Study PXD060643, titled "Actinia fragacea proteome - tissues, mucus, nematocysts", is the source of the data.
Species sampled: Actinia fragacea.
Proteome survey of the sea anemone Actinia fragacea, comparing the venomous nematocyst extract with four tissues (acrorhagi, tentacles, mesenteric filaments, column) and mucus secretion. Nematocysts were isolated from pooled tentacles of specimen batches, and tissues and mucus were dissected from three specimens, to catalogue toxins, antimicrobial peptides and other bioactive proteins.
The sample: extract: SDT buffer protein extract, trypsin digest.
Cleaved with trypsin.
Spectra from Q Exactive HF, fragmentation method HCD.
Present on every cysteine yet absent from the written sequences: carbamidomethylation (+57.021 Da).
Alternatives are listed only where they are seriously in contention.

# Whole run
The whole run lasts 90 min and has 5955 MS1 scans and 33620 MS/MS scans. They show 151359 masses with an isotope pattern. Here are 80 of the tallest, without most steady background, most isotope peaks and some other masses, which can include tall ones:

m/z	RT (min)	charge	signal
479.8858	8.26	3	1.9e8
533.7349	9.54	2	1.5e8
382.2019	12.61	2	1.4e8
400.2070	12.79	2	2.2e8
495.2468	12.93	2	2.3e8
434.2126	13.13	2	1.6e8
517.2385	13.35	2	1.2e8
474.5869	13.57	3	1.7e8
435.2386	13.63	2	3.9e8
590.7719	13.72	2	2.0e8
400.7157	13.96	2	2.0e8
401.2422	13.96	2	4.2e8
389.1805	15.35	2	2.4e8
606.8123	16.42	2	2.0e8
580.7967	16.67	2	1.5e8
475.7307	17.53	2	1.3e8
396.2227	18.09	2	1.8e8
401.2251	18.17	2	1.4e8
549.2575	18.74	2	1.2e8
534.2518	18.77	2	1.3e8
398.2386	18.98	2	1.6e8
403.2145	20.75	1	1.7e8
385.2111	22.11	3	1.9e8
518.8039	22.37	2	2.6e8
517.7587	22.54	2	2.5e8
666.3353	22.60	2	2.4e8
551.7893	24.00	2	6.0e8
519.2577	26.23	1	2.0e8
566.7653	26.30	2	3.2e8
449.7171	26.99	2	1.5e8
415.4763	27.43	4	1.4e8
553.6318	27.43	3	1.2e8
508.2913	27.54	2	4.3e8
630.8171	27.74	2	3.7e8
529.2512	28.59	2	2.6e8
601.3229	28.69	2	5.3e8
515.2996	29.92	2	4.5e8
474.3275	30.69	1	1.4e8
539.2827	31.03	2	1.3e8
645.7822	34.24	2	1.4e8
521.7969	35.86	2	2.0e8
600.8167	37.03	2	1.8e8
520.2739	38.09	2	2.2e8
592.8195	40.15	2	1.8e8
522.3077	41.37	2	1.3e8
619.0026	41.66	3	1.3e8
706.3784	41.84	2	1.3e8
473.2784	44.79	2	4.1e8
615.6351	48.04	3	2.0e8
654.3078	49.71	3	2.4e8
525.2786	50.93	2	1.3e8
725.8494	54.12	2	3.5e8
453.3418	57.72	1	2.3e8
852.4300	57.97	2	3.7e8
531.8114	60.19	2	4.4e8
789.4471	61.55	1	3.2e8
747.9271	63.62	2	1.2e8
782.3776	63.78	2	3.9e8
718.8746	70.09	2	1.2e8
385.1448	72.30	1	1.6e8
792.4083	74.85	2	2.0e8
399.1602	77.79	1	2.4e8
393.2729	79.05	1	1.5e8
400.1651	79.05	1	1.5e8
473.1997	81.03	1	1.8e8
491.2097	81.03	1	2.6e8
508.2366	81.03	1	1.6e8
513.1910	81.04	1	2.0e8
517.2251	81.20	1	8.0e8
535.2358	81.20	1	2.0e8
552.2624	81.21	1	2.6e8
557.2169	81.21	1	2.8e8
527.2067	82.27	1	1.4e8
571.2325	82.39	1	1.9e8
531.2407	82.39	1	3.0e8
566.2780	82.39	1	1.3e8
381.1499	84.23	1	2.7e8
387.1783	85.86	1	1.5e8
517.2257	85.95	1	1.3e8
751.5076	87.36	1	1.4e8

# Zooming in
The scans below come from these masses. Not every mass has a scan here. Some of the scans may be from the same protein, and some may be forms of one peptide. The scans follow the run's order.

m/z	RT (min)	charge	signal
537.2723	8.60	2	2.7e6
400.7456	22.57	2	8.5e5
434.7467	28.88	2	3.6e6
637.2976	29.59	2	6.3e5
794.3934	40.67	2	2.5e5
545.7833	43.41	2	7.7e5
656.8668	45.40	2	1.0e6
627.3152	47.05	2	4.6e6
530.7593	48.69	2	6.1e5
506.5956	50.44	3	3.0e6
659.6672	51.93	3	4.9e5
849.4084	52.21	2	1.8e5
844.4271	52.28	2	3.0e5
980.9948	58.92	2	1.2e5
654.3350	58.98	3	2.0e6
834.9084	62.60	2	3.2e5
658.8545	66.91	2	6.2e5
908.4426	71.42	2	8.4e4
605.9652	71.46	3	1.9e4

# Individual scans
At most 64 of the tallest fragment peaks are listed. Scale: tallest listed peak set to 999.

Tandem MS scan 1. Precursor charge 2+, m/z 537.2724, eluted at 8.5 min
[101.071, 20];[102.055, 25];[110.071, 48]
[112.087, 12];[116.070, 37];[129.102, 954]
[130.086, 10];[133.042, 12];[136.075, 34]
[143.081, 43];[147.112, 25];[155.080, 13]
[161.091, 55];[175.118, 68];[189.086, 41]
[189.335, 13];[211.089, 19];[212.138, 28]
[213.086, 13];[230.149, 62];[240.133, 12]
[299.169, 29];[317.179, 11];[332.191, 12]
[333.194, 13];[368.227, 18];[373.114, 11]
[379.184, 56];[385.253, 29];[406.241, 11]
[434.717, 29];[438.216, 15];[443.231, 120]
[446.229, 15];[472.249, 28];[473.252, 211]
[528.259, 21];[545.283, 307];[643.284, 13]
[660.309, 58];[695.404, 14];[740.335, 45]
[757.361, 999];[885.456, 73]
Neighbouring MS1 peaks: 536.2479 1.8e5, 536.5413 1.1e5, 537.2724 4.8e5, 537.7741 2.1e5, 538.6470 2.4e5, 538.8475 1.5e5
Call: STKPDCPIR
Conf.: firm, 99%
Source protein: Protein LONG AFTER FAR-RED 3-like (LOC116297822, A0A6P8I2F3, Actinia tenebrosa)
Peak assignments:
[101.071, 20] (unassigned);[102.055, 25] (unassigned);[110.071, 48] (unassigned)
[112.087, 12] (imm. R-NH3);[116.070, 37] (unassigned);[129.102, 954] (unassigned)
[130.086, 10] (unassigned);[133.042, 12] (imm. C(cam));[136.075, 34] (unassigned)
[143.081, 43] (unassigned);[147.112, 25] (unassigned);[155.080, 13] (unassigned)
[161.091, 55] (a2);[175.118, 68] (y1);[189.086, 41] (b2)
[189.335, 13] (unassigned);[211.089, 19] (unassigned);[212.138, 28] (int. TK-H2O)
[213.086, 13] (int. PD);[230.149, 62] (int. TK);[240.133, 12] (unassigned)
[299.169, 29] (b3-H2O);[317.179, 11] (b3);[332.191, 12] (unassigned)
[333.194, 13] (unassigned);[368.227, 18] (y3-NH3);[373.114, 11] (int. PDC)
[379.184, 56] (y6++);[385.253, 29] (y3);[406.241, 11] (unassigned)
[434.717, 29] (y7-NH3++);[438.216, 15] (unassigned);[443.231, 120] (y7++)
[446.229, 15] (unassigned);[472.249, 28] (unassigned);[473.252, 211] (unassigned)
[528.259, 21] (unassigned);[545.283, 307] (y4);[643.284, 13] (y5-NH3)
[660.309, 58] (y5);[695.404, 14] (unassigned);[740.335, 45] (y6-NH3)
[757.361, 999] (y6);[885.456, 73] (y7)

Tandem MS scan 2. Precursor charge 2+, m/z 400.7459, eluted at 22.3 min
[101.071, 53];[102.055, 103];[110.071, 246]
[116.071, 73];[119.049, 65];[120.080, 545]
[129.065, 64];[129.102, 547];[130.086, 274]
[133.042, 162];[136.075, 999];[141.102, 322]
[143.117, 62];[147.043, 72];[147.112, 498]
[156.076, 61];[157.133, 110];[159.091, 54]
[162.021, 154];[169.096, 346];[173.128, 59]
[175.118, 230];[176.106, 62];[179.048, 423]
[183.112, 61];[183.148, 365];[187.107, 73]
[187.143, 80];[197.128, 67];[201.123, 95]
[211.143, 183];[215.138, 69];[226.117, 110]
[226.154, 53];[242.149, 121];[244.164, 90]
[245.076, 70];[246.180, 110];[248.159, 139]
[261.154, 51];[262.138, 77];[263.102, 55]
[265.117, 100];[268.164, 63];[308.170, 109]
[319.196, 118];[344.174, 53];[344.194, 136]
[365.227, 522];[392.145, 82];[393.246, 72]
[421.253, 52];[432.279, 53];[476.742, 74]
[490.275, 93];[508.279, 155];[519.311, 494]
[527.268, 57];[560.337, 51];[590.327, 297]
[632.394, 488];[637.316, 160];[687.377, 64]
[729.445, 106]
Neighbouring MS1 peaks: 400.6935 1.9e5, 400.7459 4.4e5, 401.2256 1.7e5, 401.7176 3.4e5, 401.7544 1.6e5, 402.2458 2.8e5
Call: APLSLATK
Conf.: firm, 99%
Source protein: Protein LONG AFTER FAR-RED 3-like (LOC116297822, A0A6P8I2F3, Actinia tenebrosa)
Peak assignments:
[101.071, 53] (unassigned);[102.055, 103] (unassigned);[110.071, 246] (unassigned)
[116.071, 73] (unassigned);[119.049, 65] (unassigned);[120.080, 545] (unassigned)
[129.065, 64] (unassigned);[129.102, 547] (y1-H2O);[130.086, 274] (y1-NH3)
[133.042, 162] (unassigned);[136.075, 999] (unassigned);[141.102, 322] (a2)
[143.117, 62] (unassigned);[147.043, 72] (unassigned);[147.112, 498] (y1)
[156.076, 61] (unassigned);[157.133, 110] (unassigned);[159.091, 54] (unassigned)
[162.021, 154] (unassigned);[169.096, 346] (b2);[173.128, 59] (unassigned)
[175.118, 230] (unassigned);[176.106, 62] (unassigned);[179.048, 423] (unassigned)
[183.112, 61] (unassigned);[183.148, 365] (unassigned);[187.107, 73] (unassigned)
[187.143, 80] (unassigned);[197.128, 67] (unassigned);[201.123, 95] (unassigned)
[211.143, 183] (unassigned);[215.138, 69] (unassigned);[226.117, 110] (unassigned)
[226.154, 53] (unassigned);[242.149, 121] (unassigned);[244.164, 90] (unassigned)
[245.076, 70] (unassigned);[246.180, 110] (unassigned);[248.159, 139] (y2)
[261.154, 51] (unassigned);[262.138, 77] (unassigned);[263.102, 55] (unassigned)
[265.117, 100] (unassigned);[268.164, 63] (unassigned);[308.170, 109] (unassigned)
[319.196, 118] (y3);[344.174, 53] (unassigned);[344.194, 136] (unassigned)
[365.227, 522] (y7++);[392.145, 82] (unassigned);[393.246, 72] (unassigned)
[421.253, 52] (unassigned);[432.279, 53] (y4);[476.742, 74] (unassigned)
[490.275, 93] (unassigned);[508.279, 155] (unassigned);[519.311, 494] (y5)
[527.268, 57] (unassigned);[560.337, 51] (unassigned);[590.327, 297] (unassigned)
[632.394, 488] (y6);[637.316, 160] (unassigned);[687.377, 64] (unassigned)
[729.445, 106] (y7)

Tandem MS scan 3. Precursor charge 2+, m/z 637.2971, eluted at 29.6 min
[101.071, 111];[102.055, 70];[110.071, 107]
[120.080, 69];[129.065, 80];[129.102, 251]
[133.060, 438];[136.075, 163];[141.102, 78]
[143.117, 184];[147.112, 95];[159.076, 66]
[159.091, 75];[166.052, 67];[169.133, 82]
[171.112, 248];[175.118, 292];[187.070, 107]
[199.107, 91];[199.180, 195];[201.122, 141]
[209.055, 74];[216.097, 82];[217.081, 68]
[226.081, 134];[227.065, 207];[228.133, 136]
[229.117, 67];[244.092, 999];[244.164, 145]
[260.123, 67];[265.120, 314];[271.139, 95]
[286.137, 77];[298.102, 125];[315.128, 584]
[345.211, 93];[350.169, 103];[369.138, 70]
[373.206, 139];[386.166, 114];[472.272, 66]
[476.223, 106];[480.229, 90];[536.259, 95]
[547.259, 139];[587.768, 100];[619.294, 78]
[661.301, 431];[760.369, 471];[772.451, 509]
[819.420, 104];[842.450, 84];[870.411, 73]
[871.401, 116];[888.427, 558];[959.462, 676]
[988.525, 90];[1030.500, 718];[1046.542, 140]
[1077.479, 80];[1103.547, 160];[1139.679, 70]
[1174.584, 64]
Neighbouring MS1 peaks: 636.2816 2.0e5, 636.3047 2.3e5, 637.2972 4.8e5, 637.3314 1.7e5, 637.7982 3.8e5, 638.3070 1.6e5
Call: DQAAQVNAWDR
Conf.: firm, 99%
Source protein: Nuclear pore glycoprotein p62-like isoform X1 (LOC116294809, A0A6P8I079, Actinia tenebrosa)
Peak assignments:
[101.071, 111] (imm. Q);[102.055, 70] (unassigned);[110.071, 107] (unassigned)
[120.080, 69] (unassigned);[129.065, 80] (unassigned);[129.102, 251] (unassigned)
[133.060, 438] (unassigned);[136.075, 163] (unassigned);[141.102, 78] (unassigned)
[143.117, 184] (unassigned);[147.112, 95] (unassigned);[159.076, 66] (unassigned)
[159.091, 75] (imm. W);[166.052, 67] (unassigned);[169.133, 82] (unassigned)
[171.112, 248] (unassigned);[175.118, 292] (y1);[187.070, 107] (unassigned)
[199.107, 91] (unassigned);[199.180, 195] (unassigned);[201.122, 141] (unassigned)
[209.055, 74] (unassigned);[216.097, 82] (a2);[217.081, 68] (unassigned)
[226.081, 134] (b2-H2O);[227.065, 207] (b2-NH3);[228.133, 136] (int. QV)
[229.117, 67] (unassigned);[244.092, 999] (b2);[244.164, 145] (unassigned)
[260.123, 67] (unassigned);[265.120, 314] (unassigned);[271.139, 95] (int. QAA)
[286.137, 77] (unassigned);[298.102, 125] (b3-NH3);[315.128, 584] (b3)
[345.211, 93] (unassigned);[350.169, 103] (unassigned);[369.138, 70] (b4-NH3)
[373.206, 139] (unassigned);[386.166, 114] (b4);[472.272, 66] (unassigned)
[476.223, 106] (y3);[480.229, 90] (unassigned);[536.259, 95] (unassigned)
[547.259, 139] (y4);[587.768, 100] (unassigned);[619.294, 78] (unassigned)
[661.301, 431] (y5);[760.369, 471] (y6);[772.451, 509] (unassigned)
[819.420, 104] (unassigned);[842.450, 84] (unassigned);[870.411, 73] (y7-H2O)
[871.401, 116] (y7-NH3);[888.427, 558] (y7);[959.462, 676] (y8)
[988.525, 90] (unassigned);[1030.500, 718] (y9);[1046.542, 140] (unassigned)
[1077.479, 80] (unassigned);[1103.547, 160] (unassigned);[1139.679, 70] (unassigned)
[1174.584, 64] (unassigned)

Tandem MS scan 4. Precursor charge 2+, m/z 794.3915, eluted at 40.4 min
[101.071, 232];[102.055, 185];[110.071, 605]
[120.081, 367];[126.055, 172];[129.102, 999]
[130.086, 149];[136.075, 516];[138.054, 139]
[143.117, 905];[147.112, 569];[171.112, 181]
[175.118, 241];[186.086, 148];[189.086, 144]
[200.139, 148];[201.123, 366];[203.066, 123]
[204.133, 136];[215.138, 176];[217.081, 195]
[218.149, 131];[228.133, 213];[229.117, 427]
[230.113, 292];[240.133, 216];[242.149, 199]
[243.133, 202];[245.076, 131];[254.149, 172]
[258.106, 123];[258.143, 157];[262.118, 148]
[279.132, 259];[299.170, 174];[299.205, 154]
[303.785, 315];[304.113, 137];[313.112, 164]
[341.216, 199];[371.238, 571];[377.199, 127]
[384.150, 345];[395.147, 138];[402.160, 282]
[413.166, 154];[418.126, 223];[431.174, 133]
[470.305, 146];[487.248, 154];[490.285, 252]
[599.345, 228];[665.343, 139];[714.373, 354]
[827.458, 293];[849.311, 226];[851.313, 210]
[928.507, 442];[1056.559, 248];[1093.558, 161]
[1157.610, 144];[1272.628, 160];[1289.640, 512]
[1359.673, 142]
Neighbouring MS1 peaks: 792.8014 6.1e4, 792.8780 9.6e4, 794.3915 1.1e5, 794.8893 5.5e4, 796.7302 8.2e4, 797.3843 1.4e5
Call: IDSDTQTLDEVPVR
Conf.: firm, 99%
Source protein: PDZ domain-containing protein 7-like (LOC116292201, A0A6P8HKB0, Actinia tenebrosa)
Peak assignments:
[101.071, 232] (imm. Q);[102.055, 185] (imm. E);[110.071, 605] (unassigned)
[120.081, 367] (unassigned);[126.055, 172] (unassigned);[129.102, 999] (unassigned)
[130.086, 149] (unassigned);[136.075, 516] (unassigned);[138.054, 139] (unassigned)
[143.117, 905] (unassigned);[147.112, 569] (unassigned);[171.112, 181] (unassigned)
[175.118, 241] (y1);[186.086, 148] (unassigned);[189.086, 144] (unassigned)
[200.139, 148] (unassigned);[201.123, 366] (a2);[203.066, 123] (unassigned)
[204.133, 136] (unassigned);[215.138, 176] (unassigned);[217.081, 195] (unassigned)
[218.149, 131] (unassigned);[228.133, 213] (unassigned);[229.117, 427] (b2)
[230.113, 292] (unassigned);[240.133, 216] (unassigned);[242.149, 199] (unassigned)
[243.133, 202] (unassigned);[245.076, 131] (unassigned);[254.149, 172] (unassigned)
[258.106, 123] (unassigned);[258.143, 157] (unassigned);[262.118, 148] (unassigned)
[279.132, 259] (unassigned);[299.170, 174] (unassigned);[299.205, 154] (unassigned)
[303.785, 315] (unassigned);[304.113, 137] (int. SDT);[313.112, 164] (unassigned)
[341.216, 199] (unassigned);[371.238, 571] (y3);[377.199, 127] (unassigned)
[384.150, 345] (unassigned);[395.147, 138] (unassigned);[402.160, 282] (unassigned)
[413.166, 154] (b4-H2O);[418.126, 223] (unassigned);[431.174, 133] (b4)
[470.305, 146] (y4);[487.248, 154] (unassigned);[490.285, 252] (unassigned)
[599.345, 228] (y5);[665.343, 139] (unassigned);[714.373, 354] (y6)
[827.458, 293] (y7);[849.311, 226] (unassigned);[851.313, 210] (unassigned)
[928.507, 442] (y8);[1056.559, 248] (y9);[1093.558, 161] (unassigned)
[1157.610, 144] (y10);[1272.628, 160] (y11);[1289.640, 512] (unassigned)
[1359.673, 142] (y12)

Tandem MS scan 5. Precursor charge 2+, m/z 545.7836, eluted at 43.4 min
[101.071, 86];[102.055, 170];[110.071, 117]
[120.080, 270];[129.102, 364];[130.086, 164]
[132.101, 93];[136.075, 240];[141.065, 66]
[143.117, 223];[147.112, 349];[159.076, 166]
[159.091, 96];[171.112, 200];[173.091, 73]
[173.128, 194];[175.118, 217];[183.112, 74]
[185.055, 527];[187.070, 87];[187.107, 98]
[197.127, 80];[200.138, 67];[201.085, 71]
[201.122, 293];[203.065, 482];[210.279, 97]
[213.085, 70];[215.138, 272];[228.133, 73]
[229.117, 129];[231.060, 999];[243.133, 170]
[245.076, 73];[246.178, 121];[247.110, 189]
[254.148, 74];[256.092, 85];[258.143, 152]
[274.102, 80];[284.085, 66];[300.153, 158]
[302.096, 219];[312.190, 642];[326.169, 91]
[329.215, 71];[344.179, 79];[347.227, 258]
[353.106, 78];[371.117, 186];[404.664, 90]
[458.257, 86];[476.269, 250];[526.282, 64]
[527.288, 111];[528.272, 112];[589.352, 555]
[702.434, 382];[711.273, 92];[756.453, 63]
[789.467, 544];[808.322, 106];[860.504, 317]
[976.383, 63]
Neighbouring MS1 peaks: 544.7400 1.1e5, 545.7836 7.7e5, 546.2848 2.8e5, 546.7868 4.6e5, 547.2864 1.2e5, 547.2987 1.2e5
Call: DDASLLETVK
Conf.: firm, 99%
Source protein: Protein LONG AFTER FAR-RED 3-like (LOC116297822, A0A6P8I2F3, Actinia tenebrosa)
Peak assignments:
[101.071, 86] (unassigned);[102.055, 170] (imm. E);[110.071, 117] (unassigned)
[120.080, 270] (unassigned);[129.102, 364] (y1-H2O);[130.086, 164] (y1-NH3)
[132.101, 93] (unassigned);[136.075, 240] (unassigned);[141.065, 66] (int. AS-H2O)
[143.117, 223] (unassigned);[147.112, 349] (y1);[159.076, 166] (int. AS)
[159.091, 96] (unassigned);[171.112, 200] (unassigned);[173.091, 73] (unassigned)
[173.128, 194] (int. SL-CO);[175.118, 217] (unassigned);[183.112, 74] (int. SL-H2O)
[185.055, 527] (unassigned);[187.070, 87] (int. DA);[187.107, 98] (unassigned)
[197.127, 80] (unassigned);[200.138, 67] (unassigned);[201.085, 71] (unassigned)
[201.122, 293] (int. SL);[203.065, 482] (a2);[210.279, 97] (unassigned)
[213.085, 70] (unassigned);[215.138, 272] (int. LE-CO);[228.133, 73] (unassigned)
[229.117, 129] (unassigned);[231.060, 999] (b2);[243.133, 170] (int. LE)
[245.076, 73] (unassigned);[246.178, 121] (y2);[247.110, 189] (unassigned)
[254.148, 74] (unassigned);[256.092, 85] (unassigned);[258.143, 152] (unassigned)
[274.102, 80] (a3);[284.085, 66] (b3-H2O);[300.153, 158] (unassigned)
[302.096, 219] (b3);[312.190, 642] (unassigned);[326.169, 91] (int. LET-H2O)
[329.215, 71] (y3-H2O);[344.179, 79] (int. LET);[347.227, 258] (y3)
[353.106, 78] (unassigned);[371.117, 186] (b4-H2O);[404.664, 90] (unassigned)
[458.257, 86] (y4-H2O);[476.269, 250] (y4);[526.282, 64] (unassigned)
[527.288, 111] (unassigned);[528.272, 112] (unassigned);[589.352, 555] (y5)
[702.434, 382] (y6);[711.273, 92] (unassigned);[756.453, 63] (unassigned)
[789.467, 544] (y7);[808.322, 106] (unassigned);[860.504, 317] (y8)
[976.383, 63] (unassigned)

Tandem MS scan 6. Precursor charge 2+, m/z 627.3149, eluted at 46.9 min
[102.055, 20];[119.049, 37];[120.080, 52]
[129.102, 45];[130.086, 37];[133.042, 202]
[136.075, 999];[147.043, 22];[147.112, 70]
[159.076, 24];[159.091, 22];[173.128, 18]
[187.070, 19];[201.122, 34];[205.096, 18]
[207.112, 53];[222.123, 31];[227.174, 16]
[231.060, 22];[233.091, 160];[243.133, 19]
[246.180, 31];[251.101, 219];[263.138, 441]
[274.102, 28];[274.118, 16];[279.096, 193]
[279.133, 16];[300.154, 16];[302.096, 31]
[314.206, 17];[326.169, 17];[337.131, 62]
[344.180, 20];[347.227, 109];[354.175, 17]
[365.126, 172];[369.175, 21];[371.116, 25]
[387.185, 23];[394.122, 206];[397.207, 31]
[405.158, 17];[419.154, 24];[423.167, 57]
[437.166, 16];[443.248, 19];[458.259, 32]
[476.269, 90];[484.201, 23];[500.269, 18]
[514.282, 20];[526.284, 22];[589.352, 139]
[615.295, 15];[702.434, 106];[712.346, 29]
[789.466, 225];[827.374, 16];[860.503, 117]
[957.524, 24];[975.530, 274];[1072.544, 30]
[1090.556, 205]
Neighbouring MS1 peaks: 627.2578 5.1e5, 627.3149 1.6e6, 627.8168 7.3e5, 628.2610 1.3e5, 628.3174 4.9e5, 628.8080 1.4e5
Relative to scan 5, this peptide measures about 163.06 Da heavier. Shared peaks include scan 5's y1, y2, y3, y4, y5, y6, y7 and y8. Moved by the same mass: that scan's b2 to 394.12 (b3 here).
Call: YDDASLLETVK
Conf.: firm, 99%
Source protein: Protein LONG AFTER FAR-RED 3-like (LOC116297822, A0A6P8I2F3, Actinia tenebrosa)
Peak assignments:
[102.055, 20] (imm. E);[119.049, 37] (unassigned);[120.080, 52] (unassigned)
[129.102, 45] (y1-H2O);[130.086, 37] (y1-NH3);[133.042, 202] (unassigned)
[136.075, 999] (imm. Y);[147.043, 22] (unassigned);[147.112, 70] (y1)
[159.076, 24] (int. AS);[159.091, 22] (unassigned);[173.128, 18] (int. SL-CO)
[187.070, 19] (int. DA);[201.122, 34] (int. SL);[205.096, 18] (unassigned)
[207.112, 53] (unassigned);[222.123, 31] (unassigned);[227.174, 16] (int. LL)
[231.060, 22] (int. DD);[233.091, 160] (unassigned);[243.133, 19] (int. LE)
[246.180, 31] (y2);[251.101, 219] (a2);[263.138, 441] (unassigned)
[274.102, 28] (int. DAS);[274.118, 16] (unassigned);[279.096, 193] (b2)
[279.133, 16] (unassigned);[300.154, 16] (unassigned);[302.096, 31] (int. DDA)
[314.206, 17] (int. SLL);[326.169, 17] (int. LET-H2O);[337.131, 62] (unassigned)
[344.180, 20] (int. LET);[347.227, 109] (y3);[354.175, 17] (unassigned)
[365.126, 172] (unassigned);[369.175, 21] (unassigned);[371.116, 25] (unassigned)
[387.185, 23] (int. DASL);[394.122, 206] (b3);[397.207, 31] (unassigned)
[405.158, 17] (unassigned);[419.154, 24] (unassigned);[423.167, 57] (unassigned)
[437.166, 16] (unassigned);[443.248, 19] (int. SLLE);[458.259, 32] (y4-H2O)
[476.269, 90] (y4);[484.201, 23] (unassigned);[500.269, 18] (unassigned)
[514.282, 20] (unassigned);[526.284, 22] (unassigned);[589.352, 139] (y5)
[615.295, 15] (unassigned);[702.434, 106] (y6);[712.346, 29] (unassigned)
[789.466, 225] (y7);[827.374, 16] (unassigned);[860.503, 117] (y8)
[957.524, 24] (y9-H2O);[975.530, 274] (y9);[1072.544, 30] (y10-H2O)
[1090.556, 205] (y10)

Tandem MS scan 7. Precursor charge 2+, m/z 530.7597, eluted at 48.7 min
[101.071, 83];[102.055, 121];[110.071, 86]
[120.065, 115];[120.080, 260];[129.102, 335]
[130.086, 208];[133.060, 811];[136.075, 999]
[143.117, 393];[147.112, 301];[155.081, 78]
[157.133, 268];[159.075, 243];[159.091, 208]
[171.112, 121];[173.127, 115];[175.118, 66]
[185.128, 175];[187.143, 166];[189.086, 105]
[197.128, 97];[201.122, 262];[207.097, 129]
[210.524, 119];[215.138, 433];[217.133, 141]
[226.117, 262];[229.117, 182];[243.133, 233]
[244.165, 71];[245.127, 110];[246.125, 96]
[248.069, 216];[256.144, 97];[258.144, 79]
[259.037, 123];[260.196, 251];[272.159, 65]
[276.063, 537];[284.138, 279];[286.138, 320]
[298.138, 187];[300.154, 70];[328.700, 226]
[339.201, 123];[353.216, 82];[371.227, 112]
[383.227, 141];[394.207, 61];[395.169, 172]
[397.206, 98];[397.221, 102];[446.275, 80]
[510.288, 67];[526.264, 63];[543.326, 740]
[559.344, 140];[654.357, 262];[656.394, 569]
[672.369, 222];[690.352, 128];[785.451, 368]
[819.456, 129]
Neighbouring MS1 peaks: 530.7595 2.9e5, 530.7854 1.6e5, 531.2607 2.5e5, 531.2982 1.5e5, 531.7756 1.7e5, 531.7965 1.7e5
Call: DCIEPWLK
Conf.: firm, 98%
Source protein: RING-type E3 ubiquitin transferase (LOC116303635, A0A6P8IQ83, Actinia tenebrosa)
Peak assignments:
[101.071, 83] (unassigned);[102.055, 121] (imm. E);[110.071, 86] (unassigned)
[120.065, 115] (unassigned);[120.080, 260] (unassigned);[129.102, 335] (y1-H2O)
[130.086, 208] (y1-NH3);[133.060, 811] (unassigned);[136.075, 999] (unassigned)
[143.117, 393] (unassigned);[147.112, 301] (y1);[155.081, 78] (unassigned)
[157.133, 268] (unassigned);[159.075, 243] (unassigned);[159.091, 208] (imm. W)
[171.112, 121] (unassigned);[173.127, 115] (unassigned);[175.118, 66] (unassigned)
[185.128, 175] (unassigned);[187.143, 166] (unassigned);[189.086, 105] (unassigned)
[197.128, 97] (unassigned);[201.122, 262] (unassigned);[207.097, 129] (unassigned)
[210.524, 119] (unassigned);[215.138, 433] (unassigned);[217.133, 141] (unassigned)
[226.117, 262] (unassigned);[229.117, 182] (unassigned);[243.133, 233] (unassigned)
[244.165, 71] (unassigned);[245.127, 110] (unassigned);[246.125, 96] (unassigned)
[248.069, 216] (a2);[256.144, 97] (unassigned);[258.144, 79] (unassigned)
[259.037, 123] (unassigned);[260.196, 251] (y2);[272.159, 65] (unassigned)
[276.063, 537] (b2);[284.138, 279] (unassigned);[286.138, 320] (unassigned)
[298.138, 187] (unassigned);[300.154, 70] (unassigned);[328.700, 226] (unassigned)
[339.201, 123] (unassigned);[353.216, 82] (unassigned);[371.227, 112] (unassigned)
[383.227, 141] (unassigned);[394.207, 61] (unassigned);[395.169, 172] (unassigned)
[397.206, 98] (unassigned);[397.221, 102] (int. PWL);[446.275, 80] (y3)
[510.288, 67] (unassigned);[526.264, 63] (int. IEPW);[543.326, 740] (y4)
[559.344, 140] (unassigned);[654.357, 262] (y5-H2O);[656.394, 569] (unassigned)
[672.369, 222] (y5);[690.352, 128] (unassigned);[785.451, 368] (y6)
[819.456, 129] (unassigned)

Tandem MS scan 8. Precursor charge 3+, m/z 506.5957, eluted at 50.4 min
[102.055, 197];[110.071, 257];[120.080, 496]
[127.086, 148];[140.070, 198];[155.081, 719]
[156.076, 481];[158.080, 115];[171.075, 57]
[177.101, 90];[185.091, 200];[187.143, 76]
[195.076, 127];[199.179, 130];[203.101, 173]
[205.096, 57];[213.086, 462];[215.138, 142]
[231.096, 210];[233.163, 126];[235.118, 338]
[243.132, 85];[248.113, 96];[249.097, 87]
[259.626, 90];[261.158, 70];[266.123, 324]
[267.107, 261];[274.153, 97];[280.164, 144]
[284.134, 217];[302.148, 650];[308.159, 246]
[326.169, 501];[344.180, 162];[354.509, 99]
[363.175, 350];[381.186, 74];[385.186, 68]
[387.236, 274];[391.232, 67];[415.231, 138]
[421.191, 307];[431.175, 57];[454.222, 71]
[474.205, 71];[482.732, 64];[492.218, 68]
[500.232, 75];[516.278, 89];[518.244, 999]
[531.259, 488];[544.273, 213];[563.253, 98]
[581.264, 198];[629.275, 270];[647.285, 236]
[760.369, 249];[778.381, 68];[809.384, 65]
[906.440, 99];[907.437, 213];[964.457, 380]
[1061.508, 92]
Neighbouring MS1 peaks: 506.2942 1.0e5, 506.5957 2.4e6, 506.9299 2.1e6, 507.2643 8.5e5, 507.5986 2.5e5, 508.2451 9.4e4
Call: ETLLPGFIEPHQH
Conf.: firm, 99%
Source protein: Protein LONG AFTER FAR-RED 3-like (LOC116297822, A0A6P8I2F3, Actinia tenebrosa)
Peak assignments:
[102.055, 197] (a1);[110.071, 257] (imm. H);[120.080, 496] (imm. F)
[127.086, 148] (int. PG-CO);[140.070, 198] (unassigned);[155.081, 719] (int. PG)
[156.076, 481] (y1);[158.080, 115] (unassigned);[171.075, 57] (unassigned)
[177.101, 90] (int. GF-CO);[185.091, 200] (unassigned);[187.143, 76] (int. TL-CO)
[195.076, 127] (unassigned);[199.179, 130] (unassigned);[203.101, 173] (a2)
[205.096, 57] (int. GF);[213.086, 462] (b2-H2O);[215.138, 142] (int. TL)
[231.096, 210] (b2);[233.163, 126] (int. FI-CO);[235.118, 338] (int. PH)
[243.132, 85] (int. IE);[248.113, 96] (unassigned);[249.097, 87] (unassigned)
[259.626, 90] (y4++);[261.158, 70] (int. FI);[266.123, 324] (y2-H2O)
[267.107, 261] (y2-NH3);[274.153, 97] (unassigned);[280.164, 144] (unassigned)
[284.134, 217] (y2);[302.148, 650] (int. PGF);[308.159, 246] (unassigned)
[326.169, 501] (b3-H2O);[344.180, 162] (b3);[354.509, 99] (unassigned)
[363.175, 350] (int. PHQ);[381.186, 74] (unassigned);[385.186, 68] (unassigned)
[387.236, 274] (unassigned);[391.232, 67] (unassigned);[415.231, 138] (int. LPGF)
[421.191, 307] (y3);[431.175, 57] (unassigned);[454.222, 71] (y7++)
[474.205, 71] (unassigned);[482.732, 64] (y8++);[492.218, 68] (int. EPHQ)
[500.232, 75] (y4-H2O);[516.278, 89] (unassigned);[518.244, 999] (y4)
[531.259, 488] (y9++);[544.273, 213] (int. PGFIE);[563.253, 98] (unassigned)
[581.264, 198] (unassigned);[629.275, 270] (y5-H2O);[647.285, 236] (y5)
[760.369, 249] (y6);[778.381, 68] (unassigned);[809.384, 65] (unassigned)
[906.440, 99] (unassigned);[907.437, 213] (y7);[964.457, 380] (y8)
[1061.508, 92] (y9)

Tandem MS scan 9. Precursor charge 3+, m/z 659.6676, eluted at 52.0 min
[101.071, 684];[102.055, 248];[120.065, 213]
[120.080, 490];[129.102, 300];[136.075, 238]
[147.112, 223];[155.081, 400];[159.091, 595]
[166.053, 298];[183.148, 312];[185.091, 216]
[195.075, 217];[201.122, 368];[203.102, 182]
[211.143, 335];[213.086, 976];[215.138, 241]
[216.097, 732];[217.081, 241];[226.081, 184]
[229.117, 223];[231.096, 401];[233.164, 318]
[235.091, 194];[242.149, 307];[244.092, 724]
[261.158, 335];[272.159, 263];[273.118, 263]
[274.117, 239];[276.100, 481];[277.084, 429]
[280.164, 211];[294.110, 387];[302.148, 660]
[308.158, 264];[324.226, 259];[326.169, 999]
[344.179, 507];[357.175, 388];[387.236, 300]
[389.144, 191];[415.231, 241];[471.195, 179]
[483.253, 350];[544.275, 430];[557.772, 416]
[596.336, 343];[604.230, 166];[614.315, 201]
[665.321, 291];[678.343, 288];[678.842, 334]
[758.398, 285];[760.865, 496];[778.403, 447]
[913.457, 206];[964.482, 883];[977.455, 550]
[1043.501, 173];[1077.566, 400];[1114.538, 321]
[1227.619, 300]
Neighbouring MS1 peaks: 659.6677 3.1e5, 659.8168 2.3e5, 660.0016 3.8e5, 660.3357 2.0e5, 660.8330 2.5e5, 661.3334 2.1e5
Relative to scan 8, this peptide measures about 459.22 Da heavier. The peaks in common include that scan's b2 and b3. Shifted by that mass, divided by the ion's charge: that scan's y4 to 977.46 (y8 here), y9++ to 760.87 (y13++ here).
Call: ETLLPGFIEPHQHAIQM[Oxidation]
Conf.: good, 90%
Source protein: Protein LONG AFTER FAR-RED 3-like (LOC116297822, A0A6P8I2F3, Actinia tenebrosa)
Peak assignments:
[101.071, 684] (imm. Q);[102.055, 248] (a1);[120.065, 213] (unassigned)
[120.080, 490] (imm. F);[129.102, 300] (unassigned);[136.075, 238] (unassigned)
[147.112, 223] (unassigned);[155.081, 400] (unassigned);[159.091, 595] (unassigned)
[166.053, 298] (y1);[183.148, 312] (unassigned);[185.091, 216] (unassigned)
[195.075, 217] (unassigned);[201.122, 368] (unassigned);[203.102, 182] (a2)
[211.143, 335] (unassigned);[213.086, 976] (b2-H2O);[215.138, 241] (unassigned)
[216.097, 732] (unassigned);[217.081, 241] (unassigned);[226.081, 184] (unassigned)
[229.117, 223] (unassigned);[231.096, 401] (b2);[233.164, 318] (unassigned)
[235.091, 194] (unassigned);[242.149, 307] (unassigned);[244.092, 724] (unassigned)
[261.158, 335] (unassigned);[272.159, 263] (unassigned);[273.118, 263] (unassigned)
[274.117, 239] (unassigned);[276.100, 481] (y2-H2O);[277.084, 429] (y2-NH3)
[280.164, 211] (unassigned);[294.110, 387] (y2);[302.148, 660] (int. PGF)
[308.158, 264] (unassigned);[324.226, 259] (int. LLP);[326.169, 999] (b3-H2O)
[344.179, 507] (b3);[357.175, 388] (unassigned);[387.236, 300] (unassigned)
[389.144, 191] (unassigned);[415.231, 241] (int. LPGF);[471.195, 179] (unassigned)
[483.253, 350] (unassigned);[544.275, 430] (int. PGFIE);[557.772, 416] (unassigned)
[596.336, 343] (unassigned);[604.230, 166] (unassigned);[614.315, 201] (unassigned)
[665.321, 291] (unassigned);[678.343, 288] (unassigned);[678.842, 334] (unassigned)
[758.398, 285] (b7);[760.865, 496] (y13++);[778.403, 447] (unassigned)
[913.457, 206] (y8-CH4SO);[964.482, 883] (unassigned);[977.455, 550] (y8)
[1043.501, 173] (unassigned);[1077.566, 400] (unassigned);[1114.538, 321] (unassigned)
[1227.619, 300] (unassigned)

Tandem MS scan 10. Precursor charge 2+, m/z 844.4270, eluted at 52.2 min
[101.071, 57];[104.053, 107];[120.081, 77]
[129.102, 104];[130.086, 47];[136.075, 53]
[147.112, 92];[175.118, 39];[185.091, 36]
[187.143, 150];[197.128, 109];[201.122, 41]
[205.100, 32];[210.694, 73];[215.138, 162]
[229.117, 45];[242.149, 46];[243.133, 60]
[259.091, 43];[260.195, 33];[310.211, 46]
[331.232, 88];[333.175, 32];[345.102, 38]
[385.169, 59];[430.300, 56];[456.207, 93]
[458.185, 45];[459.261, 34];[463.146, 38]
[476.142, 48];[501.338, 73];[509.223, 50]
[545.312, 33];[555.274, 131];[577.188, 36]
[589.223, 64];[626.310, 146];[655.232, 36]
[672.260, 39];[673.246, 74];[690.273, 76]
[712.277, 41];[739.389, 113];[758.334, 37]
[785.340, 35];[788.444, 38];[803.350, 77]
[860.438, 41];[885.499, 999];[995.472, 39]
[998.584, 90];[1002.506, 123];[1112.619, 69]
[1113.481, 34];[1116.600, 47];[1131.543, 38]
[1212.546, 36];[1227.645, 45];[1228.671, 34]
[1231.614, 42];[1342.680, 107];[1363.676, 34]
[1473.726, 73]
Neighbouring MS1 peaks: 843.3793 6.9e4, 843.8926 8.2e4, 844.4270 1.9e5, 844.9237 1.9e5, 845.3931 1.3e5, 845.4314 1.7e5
Call: ITMDDNLPSAEAVAIK
Conf.: firm, 99%
Source protein: Protein LONG AFTER FAR-RED 3-like (LOC116297822, A0A6P8I2F3, Actinia tenebrosa)
Peak assignments:
[101.071, 57] (unassigned);[104.053, 107] (imm. M);[120.081, 77] (unassigned)
[129.102, 104] (y1-H2O);[130.086, 47] (y1-NH3);[136.075, 53] (unassigned)
[147.112, 92] (y1);[175.118, 39] (unassigned);[185.091, 36] (int. PS)
[187.143, 150] (a2);[197.128, 109] (b2-H2O);[201.122, 41] (unassigned)
[205.100, 32] (unassigned);[210.694, 73] (unassigned);[215.138, 162] (b2)
[229.117, 45] (unassigned);[242.149, 46] (int. AVA);[243.133, 60] (unassigned)
[259.091, 43] (unassigned);[260.195, 33] (y2);[310.211, 46] (unassigned)
[331.232, 88] (y3);[333.175, 32] (unassigned);[345.102, 38] (int. DDN)
[385.169, 59] (int. PSAE);[430.300, 56] (y4);[456.207, 93] (int. PSAEA)
[458.185, 45] (int. DDNL);[459.261, 34] (unassigned);[463.146, 38] (int. TMDD)
[476.142, 48] (int. MDDN);[501.338, 73] (y5);[509.223, 50] (unassigned)
[545.312, 33] (unassigned);[555.274, 131] (int. PSAEAV);[577.188, 36] (unassigned)
[589.223, 64] (unassigned);[626.310, 146] (unassigned);[655.232, 36] (unassigned)
[672.260, 39] (b6-H2O);[673.246, 74] (b6-NH3);[690.273, 76] (b6)
[712.277, 41] (unassigned);[739.389, 113] (unassigned);[758.334, 37] (unassigned)
[785.340, 35] (b7-H2O);[788.444, 38] (y8);[803.350, 77] (b7)
[860.438, 41] (unassigned);[885.499, 999] (y9);[995.472, 39] (unassigned)
[998.584, 90] (y10);[1002.506, 123] (unassigned);[1112.619, 69] (y11)
[1113.481, 34] (unassigned);[1116.600, 47] (unassigned);[1131.543, 38] (unassigned)
[1212.546, 36] (unassigned);[1227.645, 45] (y12);[1228.671, 34] (unassigned)
[1231.614, 42] (unassigned);[1342.680, 107] (y13);[1363.676, 34] (unassigned)
[1473.726, 73] (y14)

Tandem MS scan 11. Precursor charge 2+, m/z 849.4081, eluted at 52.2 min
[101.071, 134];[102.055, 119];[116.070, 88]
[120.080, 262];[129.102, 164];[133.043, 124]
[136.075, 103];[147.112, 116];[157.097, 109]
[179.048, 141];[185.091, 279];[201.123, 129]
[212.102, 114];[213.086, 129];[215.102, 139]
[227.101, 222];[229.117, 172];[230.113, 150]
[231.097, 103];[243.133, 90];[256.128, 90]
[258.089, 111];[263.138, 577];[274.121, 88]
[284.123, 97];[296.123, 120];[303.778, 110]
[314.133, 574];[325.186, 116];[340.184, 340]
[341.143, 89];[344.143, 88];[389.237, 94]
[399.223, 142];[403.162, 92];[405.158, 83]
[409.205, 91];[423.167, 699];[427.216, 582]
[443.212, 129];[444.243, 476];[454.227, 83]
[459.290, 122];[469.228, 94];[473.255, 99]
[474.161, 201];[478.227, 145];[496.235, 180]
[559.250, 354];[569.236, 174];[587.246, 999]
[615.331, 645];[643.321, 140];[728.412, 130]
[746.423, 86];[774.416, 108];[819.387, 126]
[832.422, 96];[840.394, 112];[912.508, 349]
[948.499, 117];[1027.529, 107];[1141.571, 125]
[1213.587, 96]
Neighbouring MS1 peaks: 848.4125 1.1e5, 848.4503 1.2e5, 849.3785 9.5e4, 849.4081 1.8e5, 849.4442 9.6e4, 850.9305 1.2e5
Call: QTEFNEGYIPELEK at M+1
Conf.: good, 85%
Runners-up: something else [speculative, 15%]
Source protein: Corrinoid adenosyltransferase MMAB (LOC116306016, A0A6P8J2L8, Actinia tenebrosa)
Peak assignments:
[101.071, 134] (a1);[102.055, 119] (imm. E);[116.070, 88] (unassigned)
[120.080, 262] (imm. F);[129.102, 164] (y1-H2O);[133.043, 124] (unassigned)
[136.075, 103] (imm. Y);[147.112, 116] (y1);[157.097, 109] (unassigned)
[179.048, 141] (unassigned);[185.091, 279] (unassigned);[201.123, 129] (unassigned)
[212.102, 114] (b2-H2O);[213.086, 129] (b2-NH3);[215.102, 139] (unassigned)
[227.101, 222] (unassigned);[229.117, 172] (unassigned);[230.113, 150] (b2)
[231.097, 103] (unassigned);[243.133, 90] (unassigned);[256.128, 90] (unassigned)
[258.089, 111] (unassigned);[263.138, 577] (unassigned);[274.121, 88] (unassigned)
[284.123, 97] (unassigned);[296.123, 120] (unassigned);[303.778, 110] (unassigned)
[314.133, 574] (unassigned);[325.186, 116] (unassigned);[340.184, 340] (unassigned)
[341.143, 89] (b3-H2O);[344.143, 88] (unassigned);[389.237, 94] (y3)
[399.223, 142] (unassigned);[403.162, 92] (unassigned);[405.158, 83] (unassigned)
[409.205, 91] (unassigned);[423.167, 699] (unassigned);[427.216, 582] (unassigned)
[443.212, 129] (unassigned);[444.243, 476] (unassigned);[454.227, 83] (unassigned)
[459.290, 122] (unassigned);[469.228, 94] (unassigned);[473.255, 99] (unassigned)
[474.161, 201] (unassigned);[478.227, 145] (unassigned);[496.235, 180] (unassigned)
[559.250, 354] (unassigned);[569.236, 174] (unassigned);[587.246, 999] (unassigned)
[615.331, 645] (y5);[643.321, 140] (unassigned);[728.412, 130] (y6)
[746.423, 86] (unassigned);[774.416, 108] (unassigned);[819.387, 126] (unassigned)
[832.422, 96] (unassigned);[840.394, 112] (precursor-NH3++);[912.508, 349] (unassigned)
[948.499, 117] (y8);[1027.529, 107] (unassigned);[1141.571, 125] (unassigned)
[1213.587, 96] (unassigned)

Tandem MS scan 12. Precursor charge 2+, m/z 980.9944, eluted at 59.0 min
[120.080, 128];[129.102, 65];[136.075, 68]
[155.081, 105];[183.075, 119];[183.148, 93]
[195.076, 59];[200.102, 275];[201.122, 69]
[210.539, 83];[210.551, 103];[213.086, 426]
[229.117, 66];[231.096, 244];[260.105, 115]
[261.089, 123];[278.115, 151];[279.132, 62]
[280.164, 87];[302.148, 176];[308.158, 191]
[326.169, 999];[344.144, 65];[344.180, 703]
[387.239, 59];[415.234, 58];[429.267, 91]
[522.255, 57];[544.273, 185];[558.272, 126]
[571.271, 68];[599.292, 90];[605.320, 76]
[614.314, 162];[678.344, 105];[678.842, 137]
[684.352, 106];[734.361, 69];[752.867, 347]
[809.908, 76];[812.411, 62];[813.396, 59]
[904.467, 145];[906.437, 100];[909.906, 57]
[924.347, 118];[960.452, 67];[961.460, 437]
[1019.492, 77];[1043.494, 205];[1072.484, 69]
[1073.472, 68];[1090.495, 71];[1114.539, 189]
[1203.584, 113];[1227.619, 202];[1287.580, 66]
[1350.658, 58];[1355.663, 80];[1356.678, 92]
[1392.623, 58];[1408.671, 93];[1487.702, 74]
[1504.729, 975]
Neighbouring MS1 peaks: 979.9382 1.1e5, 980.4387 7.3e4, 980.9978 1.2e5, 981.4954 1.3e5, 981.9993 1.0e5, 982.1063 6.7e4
Against scan 9, this peptide measures about 16.01 Da lighter. Recurring here: scan 9's b2 and b3. Shifted by that mass, divided by the ion's charge: scan 9's y8 to 961.46, y13++ to 752.87.
Call: ETLLPGFIEPHQHAIQM
Conf.: firm, 99%
Source protein: Protein LONG AFTER FAR-RED 3-like (LOC116297822, A0A6P8I2F3, Actinia tenebrosa)
Peak assignments:
[120.080, 128] (imm. F);[129.102, 65] (unassigned);[136.075, 68] (unassigned)
[155.081, 105] (int. PG);[183.075, 119] (unassigned);[183.148, 93] (unassigned)
[195.076, 59] (unassigned);[200.102, 275] (unassigned);[201.122, 69] (unassigned)
[210.539, 83] (unassigned);[210.551, 103] (unassigned);[213.086, 426] (b2-H2O)
[229.117, 66] (unassigned);[231.096, 244] (b2);[260.105, 115] (y2-H2O)
[261.089, 123] (y2-NH3);[278.115, 151] (y2);[279.132, 62] (unassigned)
[280.164, 87] (unassigned);[302.148, 176] (int. PGF);[308.158, 191] (unassigned)
[326.169, 999] (b3-H2O);[344.144, 65] (unassigned);[344.180, 703] (b3)
[387.239, 59] (unassigned);[415.234, 58] (int. LPGF);[429.267, 91] (unassigned)
[522.255, 57] (unassigned);[544.273, 185] (int. PGFIE);[558.272, 126] (unassigned)
[571.271, 68] (int. PHQHA);[599.292, 90] (y5);[605.320, 76] (unassigned)
[614.314, 162] (unassigned);[678.344, 105] (unassigned);[678.842, 137] (unassigned)
[684.352, 106] (int. PHQHAI);[734.361, 69] (unassigned);[752.867, 347] (y13++)
[809.908, 76] (unassigned);[812.411, 62] (unassigned);[813.396, 59] (unassigned)
[904.467, 145] (unassigned);[906.437, 100] (unassigned);[909.906, 57] (unassigned)
[924.347, 118] (unassigned);[960.452, 67] (unassigned);[961.460, 437] (y8)
[1019.492, 77] (unassigned);[1043.494, 205] (unassigned);[1072.484, 69] (y9-H2O)
[1073.472, 68] (y9-NH3);[1090.495, 71] (y9);[1114.539, 189] (unassigned)
[1203.584, 113] (y10);[1227.619, 202] (unassigned);[1287.580, 66] (unassigned)
[1350.658, 58] (y11);[1355.663, 80] (unassigned);[1356.678, 92] (unassigned)
[1392.623, 58] (unassigned);[1408.671, 93] (unassigned);[1487.702, 74] (y13-NH3)
[1504.729, 975] (y13)

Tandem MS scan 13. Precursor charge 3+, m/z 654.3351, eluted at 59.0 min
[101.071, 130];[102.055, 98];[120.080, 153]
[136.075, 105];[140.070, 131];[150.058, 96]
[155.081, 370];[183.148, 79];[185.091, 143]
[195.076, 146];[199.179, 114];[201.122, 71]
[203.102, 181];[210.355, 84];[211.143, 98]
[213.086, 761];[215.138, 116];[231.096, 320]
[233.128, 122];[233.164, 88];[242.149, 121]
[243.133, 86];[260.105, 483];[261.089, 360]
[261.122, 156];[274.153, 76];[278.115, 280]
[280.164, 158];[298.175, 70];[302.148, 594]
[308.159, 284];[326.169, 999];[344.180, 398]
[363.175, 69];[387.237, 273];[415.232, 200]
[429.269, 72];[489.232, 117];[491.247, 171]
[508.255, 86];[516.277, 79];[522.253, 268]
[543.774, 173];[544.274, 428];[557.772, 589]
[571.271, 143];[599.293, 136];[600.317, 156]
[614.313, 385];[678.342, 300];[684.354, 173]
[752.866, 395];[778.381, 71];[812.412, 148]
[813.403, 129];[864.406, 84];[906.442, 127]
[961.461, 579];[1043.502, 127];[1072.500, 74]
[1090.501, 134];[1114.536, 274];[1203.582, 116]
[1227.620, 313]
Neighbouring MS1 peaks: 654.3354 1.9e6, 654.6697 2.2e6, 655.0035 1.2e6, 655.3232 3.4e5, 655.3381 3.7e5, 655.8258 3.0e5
The same neutral mass as scan 12, in a different charge state and at about the same time. The peaks in common include that scan's b2, b3, y2, y5, y8, y9, y10 and y13++.
Call: ETLLPGFIEPHQHAIQM
Conf.: firm, 99%
Source protein: Protein LONG AFTER FAR-RED 3-like (LOC116297822, A0A6P8I2F3, Actinia tenebrosa)
Peak assignments:
[101.071, 130] (imm. Q);[102.055, 98] (a1);[120.080, 153] (imm. F)
[136.075, 105] (unassigned);[140.070, 131] (unassigned);[150.058, 96] (y1)
[155.081, 370] (unassigned);[183.148, 79] (unassigned);[185.091, 143] (unassigned)
[195.076, 146] (unassigned);[199.179, 114] (unassigned);[201.122, 71] (unassigned)
[203.102, 181] (a2);[210.355, 84] (unassigned);[211.143, 98] (unassigned)
[213.086, 761] (b2-H2O);[215.138, 116] (unassigned);[231.096, 320] (b2)
[233.128, 122] (unassigned);[233.164, 88] (unassigned);[242.149, 121] (unassigned)
[243.133, 86] (unassigned);[260.105, 483] (y2-H2O);[261.089, 360] (y2-NH3)
[261.122, 156] (unassigned);[274.153, 76] (unassigned);[278.115, 280] (y2)
[280.164, 158] (unassigned);[298.175, 70] (unassigned);[302.148, 594] (int. PGF)
[308.159, 284] (unassigned);[326.169, 999] (b3-H2O);[344.180, 398] (b3)
[363.175, 69] (int. PHQ);[387.237, 273] (unassigned);[415.232, 200] (int. LPGF)
[429.269, 72] (unassigned);[489.232, 117] (unassigned);[491.247, 171] (unassigned)
[508.255, 86] (unassigned);[516.277, 79] (unassigned);[522.253, 268] (unassigned)
[543.774, 173] (unassigned);[544.274, 428] (int. PGFIE);[557.772, 589] (unassigned)
[571.271, 143] (int. PHQHA);[599.293, 136] (y5);[600.317, 156] (unassigned)
[614.313, 385] (unassigned);[678.342, 300] (unassigned);[684.354, 173] (int. PHQHAI)
[752.866, 395] (y13++);[778.381, 71] (unassigned);[812.412, 148] (unassigned)
[813.403, 129] (unassigned);[864.406, 84] (y7);[906.442, 127] (unassigned)
[961.461, 579] (y8);[1043.502, 127] (unassigned);[1072.500, 74] (y9-H2O)
[1090.501, 134] (y9);[1114.536, 274] (unassigned);[1203.582, 116] (y10)
[1227.620, 313] (unassigned)

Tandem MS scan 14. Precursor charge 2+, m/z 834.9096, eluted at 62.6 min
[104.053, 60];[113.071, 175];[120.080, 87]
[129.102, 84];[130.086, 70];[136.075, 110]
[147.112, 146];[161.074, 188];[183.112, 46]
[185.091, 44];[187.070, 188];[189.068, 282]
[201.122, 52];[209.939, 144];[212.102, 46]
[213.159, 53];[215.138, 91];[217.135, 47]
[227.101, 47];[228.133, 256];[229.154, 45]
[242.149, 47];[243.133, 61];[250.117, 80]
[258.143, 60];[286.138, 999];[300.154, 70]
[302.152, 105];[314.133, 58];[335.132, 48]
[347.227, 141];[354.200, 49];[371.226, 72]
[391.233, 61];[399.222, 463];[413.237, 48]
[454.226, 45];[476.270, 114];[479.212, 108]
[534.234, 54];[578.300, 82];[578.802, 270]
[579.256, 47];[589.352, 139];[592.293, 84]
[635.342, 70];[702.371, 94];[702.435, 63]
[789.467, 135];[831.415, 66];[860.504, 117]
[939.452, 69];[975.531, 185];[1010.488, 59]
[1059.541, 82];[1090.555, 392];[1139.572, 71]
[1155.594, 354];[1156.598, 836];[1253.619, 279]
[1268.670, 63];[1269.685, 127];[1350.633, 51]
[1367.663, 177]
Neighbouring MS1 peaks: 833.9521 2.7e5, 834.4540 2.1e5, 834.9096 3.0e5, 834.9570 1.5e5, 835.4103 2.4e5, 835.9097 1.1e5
Against scan 6, the neutral mass is about 415.19 Da heavier. Shared peaks include scan 6's y3, y4, y5, y6, y7, y8, y9 and y10.
Call: GMLNYDDASLLETVK
Conf.: firm, 99%
Source protein: Protein LONG AFTER FAR-RED 3-like (LOC116297822, A0A6P8I2F3, Actinia tenebrosa)
Peak assignments:
[104.053, 60] (imm. M);[113.071, 175] (unassigned);[120.080, 87] (unassigned)
[129.102, 84] (y1-H2O);[130.086, 70] (y1-NH3);[136.075, 110] (imm. Y)
[147.112, 146] (y1);[161.074, 188] (a2);[183.112, 46] (unassigned)
[185.091, 44] (unassigned);[187.070, 188] (unassigned);[189.068, 282] (b2)
[201.122, 52] (unassigned);[209.939, 144] (unassigned);[212.102, 46] (unassigned)
[213.159, 53] (unassigned);[215.138, 91] (unassigned);[217.135, 47] (unassigned)
[227.101, 47] (unassigned);[228.133, 256] (unassigned);[229.154, 45] (y2-NH3)
[242.149, 47] (unassigned);[243.133, 61] (unassigned);[250.117, 80] (unassigned)
[258.143, 60] (unassigned);[286.138, 999] (unassigned);[300.154, 70] (unassigned)
[302.152, 105] (b3);[314.133, 58] (unassigned);[335.132, 48] (unassigned)
[347.227, 141] (y3);[354.200, 49] (unassigned);[371.226, 72] (unassigned)
[391.233, 61] (unassigned);[399.222, 463] (unassigned);[413.237, 48] (unassigned)
[454.226, 45] (unassigned);[476.270, 114] (y4);[479.212, 108] (unassigned)
[534.234, 54] (unassigned);[578.300, 82] (unassigned);[578.802, 270] (unassigned)
[579.256, 47] (b5);[589.352, 139] (y5);[592.293, 84] (unassigned)
[635.342, 70] (unassigned);[702.371, 94] (unassigned);[702.435, 63] (y6)
[789.467, 135] (y7);[831.415, 66] (unassigned);[860.504, 117] (y8)
[939.452, 69] (unassigned);[975.531, 185] (y9);[1010.488, 59] (unassigned)
[1059.541, 82] (unassigned);[1090.555, 392] (y10);[1139.572, 71] (unassigned)
[1155.594, 354] (unassigned);[1156.598, 836] (unassigned);[1253.619, 279] (y11)
[1268.670, 63] (unassigned);[1269.685, 127] (unassigned);[1350.633, 51] (y12-NH3)
[1367.663, 177] (y12)

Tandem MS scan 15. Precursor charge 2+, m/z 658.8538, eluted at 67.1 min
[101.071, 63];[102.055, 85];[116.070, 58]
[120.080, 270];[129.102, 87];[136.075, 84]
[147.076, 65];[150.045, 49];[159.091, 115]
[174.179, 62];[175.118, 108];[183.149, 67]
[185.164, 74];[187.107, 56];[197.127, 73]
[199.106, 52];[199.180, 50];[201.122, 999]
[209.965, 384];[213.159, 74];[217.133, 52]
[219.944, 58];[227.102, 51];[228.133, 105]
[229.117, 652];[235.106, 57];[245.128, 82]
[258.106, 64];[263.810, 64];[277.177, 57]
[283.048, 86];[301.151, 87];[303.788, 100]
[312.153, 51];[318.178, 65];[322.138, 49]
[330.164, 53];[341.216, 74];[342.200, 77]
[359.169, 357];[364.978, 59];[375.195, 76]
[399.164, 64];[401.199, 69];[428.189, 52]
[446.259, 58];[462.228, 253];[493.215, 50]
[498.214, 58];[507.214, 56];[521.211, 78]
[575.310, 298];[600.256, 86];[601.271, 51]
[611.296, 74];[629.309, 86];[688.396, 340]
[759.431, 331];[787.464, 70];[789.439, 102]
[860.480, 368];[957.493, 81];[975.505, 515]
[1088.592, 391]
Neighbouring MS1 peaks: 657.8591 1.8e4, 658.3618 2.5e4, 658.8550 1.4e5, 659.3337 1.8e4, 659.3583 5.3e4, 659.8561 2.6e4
Call: DILDTALLSAER
Conf.: firm, 99%
Source protein: Uncharacterized protein LOC116293368 (LOC116293368, A0A6P8HNP7, Actinia tenebrosa)
Peak assignments:
[101.071, 63] (unassigned);[102.055, 85] (imm. E);[116.070, 58] (unassigned)
[120.080, 270] (unassigned);[129.102, 87] (unassigned);[136.075, 84] (unassigned)
[147.076, 65] (unassigned);[150.045, 49] (unassigned);[159.091, 115] (unassigned)
[174.179, 62] (unassigned);[175.118, 108] (y1);[183.149, 67] (unassigned)
[185.164, 74] (unassigned);[187.107, 56] (unassigned);[197.127, 73] (unassigned)
[199.106, 52] (unassigned);[199.180, 50] (unassigned);[201.122, 999] (a2)
[209.965, 384] (unassigned);[213.159, 74] (unassigned);[217.133, 52] (unassigned)
[219.944, 58] (unassigned);[227.102, 51] (unassigned);[228.133, 105] (unassigned)
[229.117, 652] (b2);[235.106, 57] (unassigned);[245.128, 82] (unassigned)
[258.106, 64] (unassigned);[263.810, 64] (unassigned);[277.177, 57] (unassigned)
[283.048, 86] (unassigned);[301.151, 87] (unassigned);[303.788, 100] (unassigned)
[312.153, 51] (int. LDT-H2O);[318.178, 65] (unassigned);[322.138, 49] (unassigned)
[330.164, 53] (int. LDT);[341.216, 74] (unassigned);[342.200, 77] (b3)
[359.169, 357] (unassigned);[364.978, 59] (unassigned);[375.195, 76] (y3)
[399.164, 64] (unassigned);[401.199, 69] (int. LDTA);[428.189, 52] (unassigned)
[446.259, 58] (unassigned);[462.228, 253] (y4);[493.215, 50] (unassigned)
[498.214, 58] (unassigned);[507.214, 56] (unassigned);[521.211, 78] (unassigned)
[575.310, 298] (y5);[600.256, 86] (unassigned);[601.271, 51] (unassigned)
[611.296, 74] (b6-H2O);[629.309, 86] (b6);[688.396, 340] (y6)
[759.431, 331] (y7);[787.464, 70] (unassigned);[789.439, 102] (unassigned)
[860.480, 368] (y8);[957.493, 81] (y9-H2O);[975.505, 515] (y9)
[1088.592, 391] (y10)

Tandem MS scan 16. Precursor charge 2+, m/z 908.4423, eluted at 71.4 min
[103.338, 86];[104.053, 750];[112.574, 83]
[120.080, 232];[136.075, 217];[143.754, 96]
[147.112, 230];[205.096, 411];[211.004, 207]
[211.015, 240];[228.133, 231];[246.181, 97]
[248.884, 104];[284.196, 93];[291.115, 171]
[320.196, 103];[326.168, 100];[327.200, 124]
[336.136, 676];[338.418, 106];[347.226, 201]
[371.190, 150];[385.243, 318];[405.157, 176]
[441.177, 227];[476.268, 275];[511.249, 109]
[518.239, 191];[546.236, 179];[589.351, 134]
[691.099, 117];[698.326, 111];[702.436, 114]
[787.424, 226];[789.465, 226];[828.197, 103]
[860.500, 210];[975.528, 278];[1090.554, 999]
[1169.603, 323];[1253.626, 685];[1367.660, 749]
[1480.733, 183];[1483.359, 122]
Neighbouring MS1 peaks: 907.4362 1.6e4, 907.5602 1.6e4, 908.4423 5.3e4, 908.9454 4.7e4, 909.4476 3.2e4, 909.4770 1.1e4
Compared with scan 14, this peptide measures about 147.07 Da heavier. The peaks in common include that scan's y5, y6, y7, y8, y9, y10, y11 and y12. Moved by the same mass: scan 14's b2 to 336.14 (b3 here).
Call: FGMLNYDDASLLETVK
Conf.: firm, 99%
Source protein: Protein LONG AFTER FAR-RED 3-like (LOC116297822, A0A6P8I2F3, Actinia tenebrosa)
Peak assignments:
[103.338, 86] (unassigned);[104.053, 750] (imm. M);[112.574, 83] (unassigned)
[120.080, 232] (imm. F);[136.075, 217] (imm. Y);[143.754, 96] (unassigned)
[147.112, 230] (y1);[205.096, 411] (b2);[211.004, 207] (unassigned)
[211.015, 240] (unassigned);[228.133, 231] (int. LN);[246.181, 97] (y2)
[248.884, 104] (unassigned);[284.196, 93] (unassigned);[291.115, 171] (unassigned)
[320.196, 103] (unassigned);[326.168, 100] (unassigned);[327.200, 124] (unassigned)
[336.136, 676] (b3);[338.418, 106] (unassigned);[347.226, 201] (y3)
[371.190, 150] (unassigned);[385.243, 318] (int. ASLL);[405.157, 176] (unassigned)
[441.177, 227] (unassigned);[476.268, 275] (y4);[511.249, 109] (unassigned)
[518.239, 191] (unassigned);[546.236, 179] (b5-NH3);[589.351, 134] (y5)
[691.099, 117] (unassigned);[698.326, 111] (unassigned);[702.436, 114] (y6)
[787.424, 226] (unassigned);[789.465, 226] (y7);[828.197, 103] (unassigned)
[860.500, 210] (y8);[975.528, 278] (y9);[1090.554, 999] (y10)
[1169.603, 323] (unassigned);[1253.626, 685] (y11);[1367.660, 749] (y12)
[1480.733, 183] (y13);[1483.359, 122] (unassigned)

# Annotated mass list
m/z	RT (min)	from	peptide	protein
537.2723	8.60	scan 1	STKPDCPIR	Protein LONG AFTER FAR-RED 3-like (A0A6P8I2F3)
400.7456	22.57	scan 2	APLSLATK	Protein LONG AFTER FAR-RED 3-like (A0A6P8I2F3)
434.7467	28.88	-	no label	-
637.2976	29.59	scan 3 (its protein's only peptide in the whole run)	DQAAQVNAWDR	Nuclear pore glycoprotein p62-like isoform X1 (A0A6P8I079) (rests on one peptide)
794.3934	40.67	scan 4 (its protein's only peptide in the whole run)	IDSDTQTLDEVPVR	PDZ domain-containing protein 7-like (A0A6P8HKB0) (rests on one peptide)
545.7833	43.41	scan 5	DDASLLETVK	Protein LONG AFTER FAR-RED 3-like (A0A6P8I2F3)
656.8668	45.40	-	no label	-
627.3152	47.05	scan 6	YDDASLLETVK	Protein LONG AFTER FAR-RED 3-like (A0A6P8I2F3)
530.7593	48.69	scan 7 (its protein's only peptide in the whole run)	DCIEPWLK	RING-type E3 ubiquitin transferase (A0A6P8IQ83) (rests on one peptide)
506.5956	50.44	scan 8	ETLLPGFIEPHQH	Protein LONG AFTER FAR-RED 3-like (A0A6P8I2F3)
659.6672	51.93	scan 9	ETLLPGFIEPHQHAIQM[Oxidation]	Protein LONG AFTER FAR-RED 3-like (A0A6P8I2F3)
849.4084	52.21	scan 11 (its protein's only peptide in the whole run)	QTEFNEGYIPELEK at M+1	Corrinoid adenosyltransferase MMAB (A0A6P8J2L8) (rests on one peptide)
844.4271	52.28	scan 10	ITMDDNLPSAEAVAIK	Protein LONG AFTER FAR-RED 3-like (A0A6P8I2F3)
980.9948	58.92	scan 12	ETLLPGFIEPHQHAIQM	Protein LONG AFTER FAR-RED 3-like (A0A6P8I2F3)
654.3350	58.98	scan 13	ETLLPGFIEPHQHAIQM	Protein LONG AFTER FAR-RED 3-like (A0A6P8I2F3)
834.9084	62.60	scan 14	GMLNYDDASLLETVK	Protein LONG AFTER FAR-RED 3-like (A0A6P8I2F3)
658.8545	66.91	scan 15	DILDTALLSAER	Uncharacterized protein LOC116293368 (A0A6P8HNP7)
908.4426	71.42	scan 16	FGMLNYDDASLLETVK	Protein LONG AFTER FAR-RED 3-like (A0A6P8I2F3)
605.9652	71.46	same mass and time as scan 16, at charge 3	FGMLNYDDASLLETVK	Protein LONG AFTER FAR-RED 3-like (A0A6P8I2F3)

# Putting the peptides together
- Scans 1, 2, 5, 6, 8, 9, 10, 12, 13, 14 and 16: 9 peptides of Protein LONG AFTER FAR-RED 3-like (LOC116297822, A0A6P8I2F3, Actinia tenebrosa). These scans cover residues 14-29, 59-75, 249-257, 341-356 and 447-454 of its 570 residues.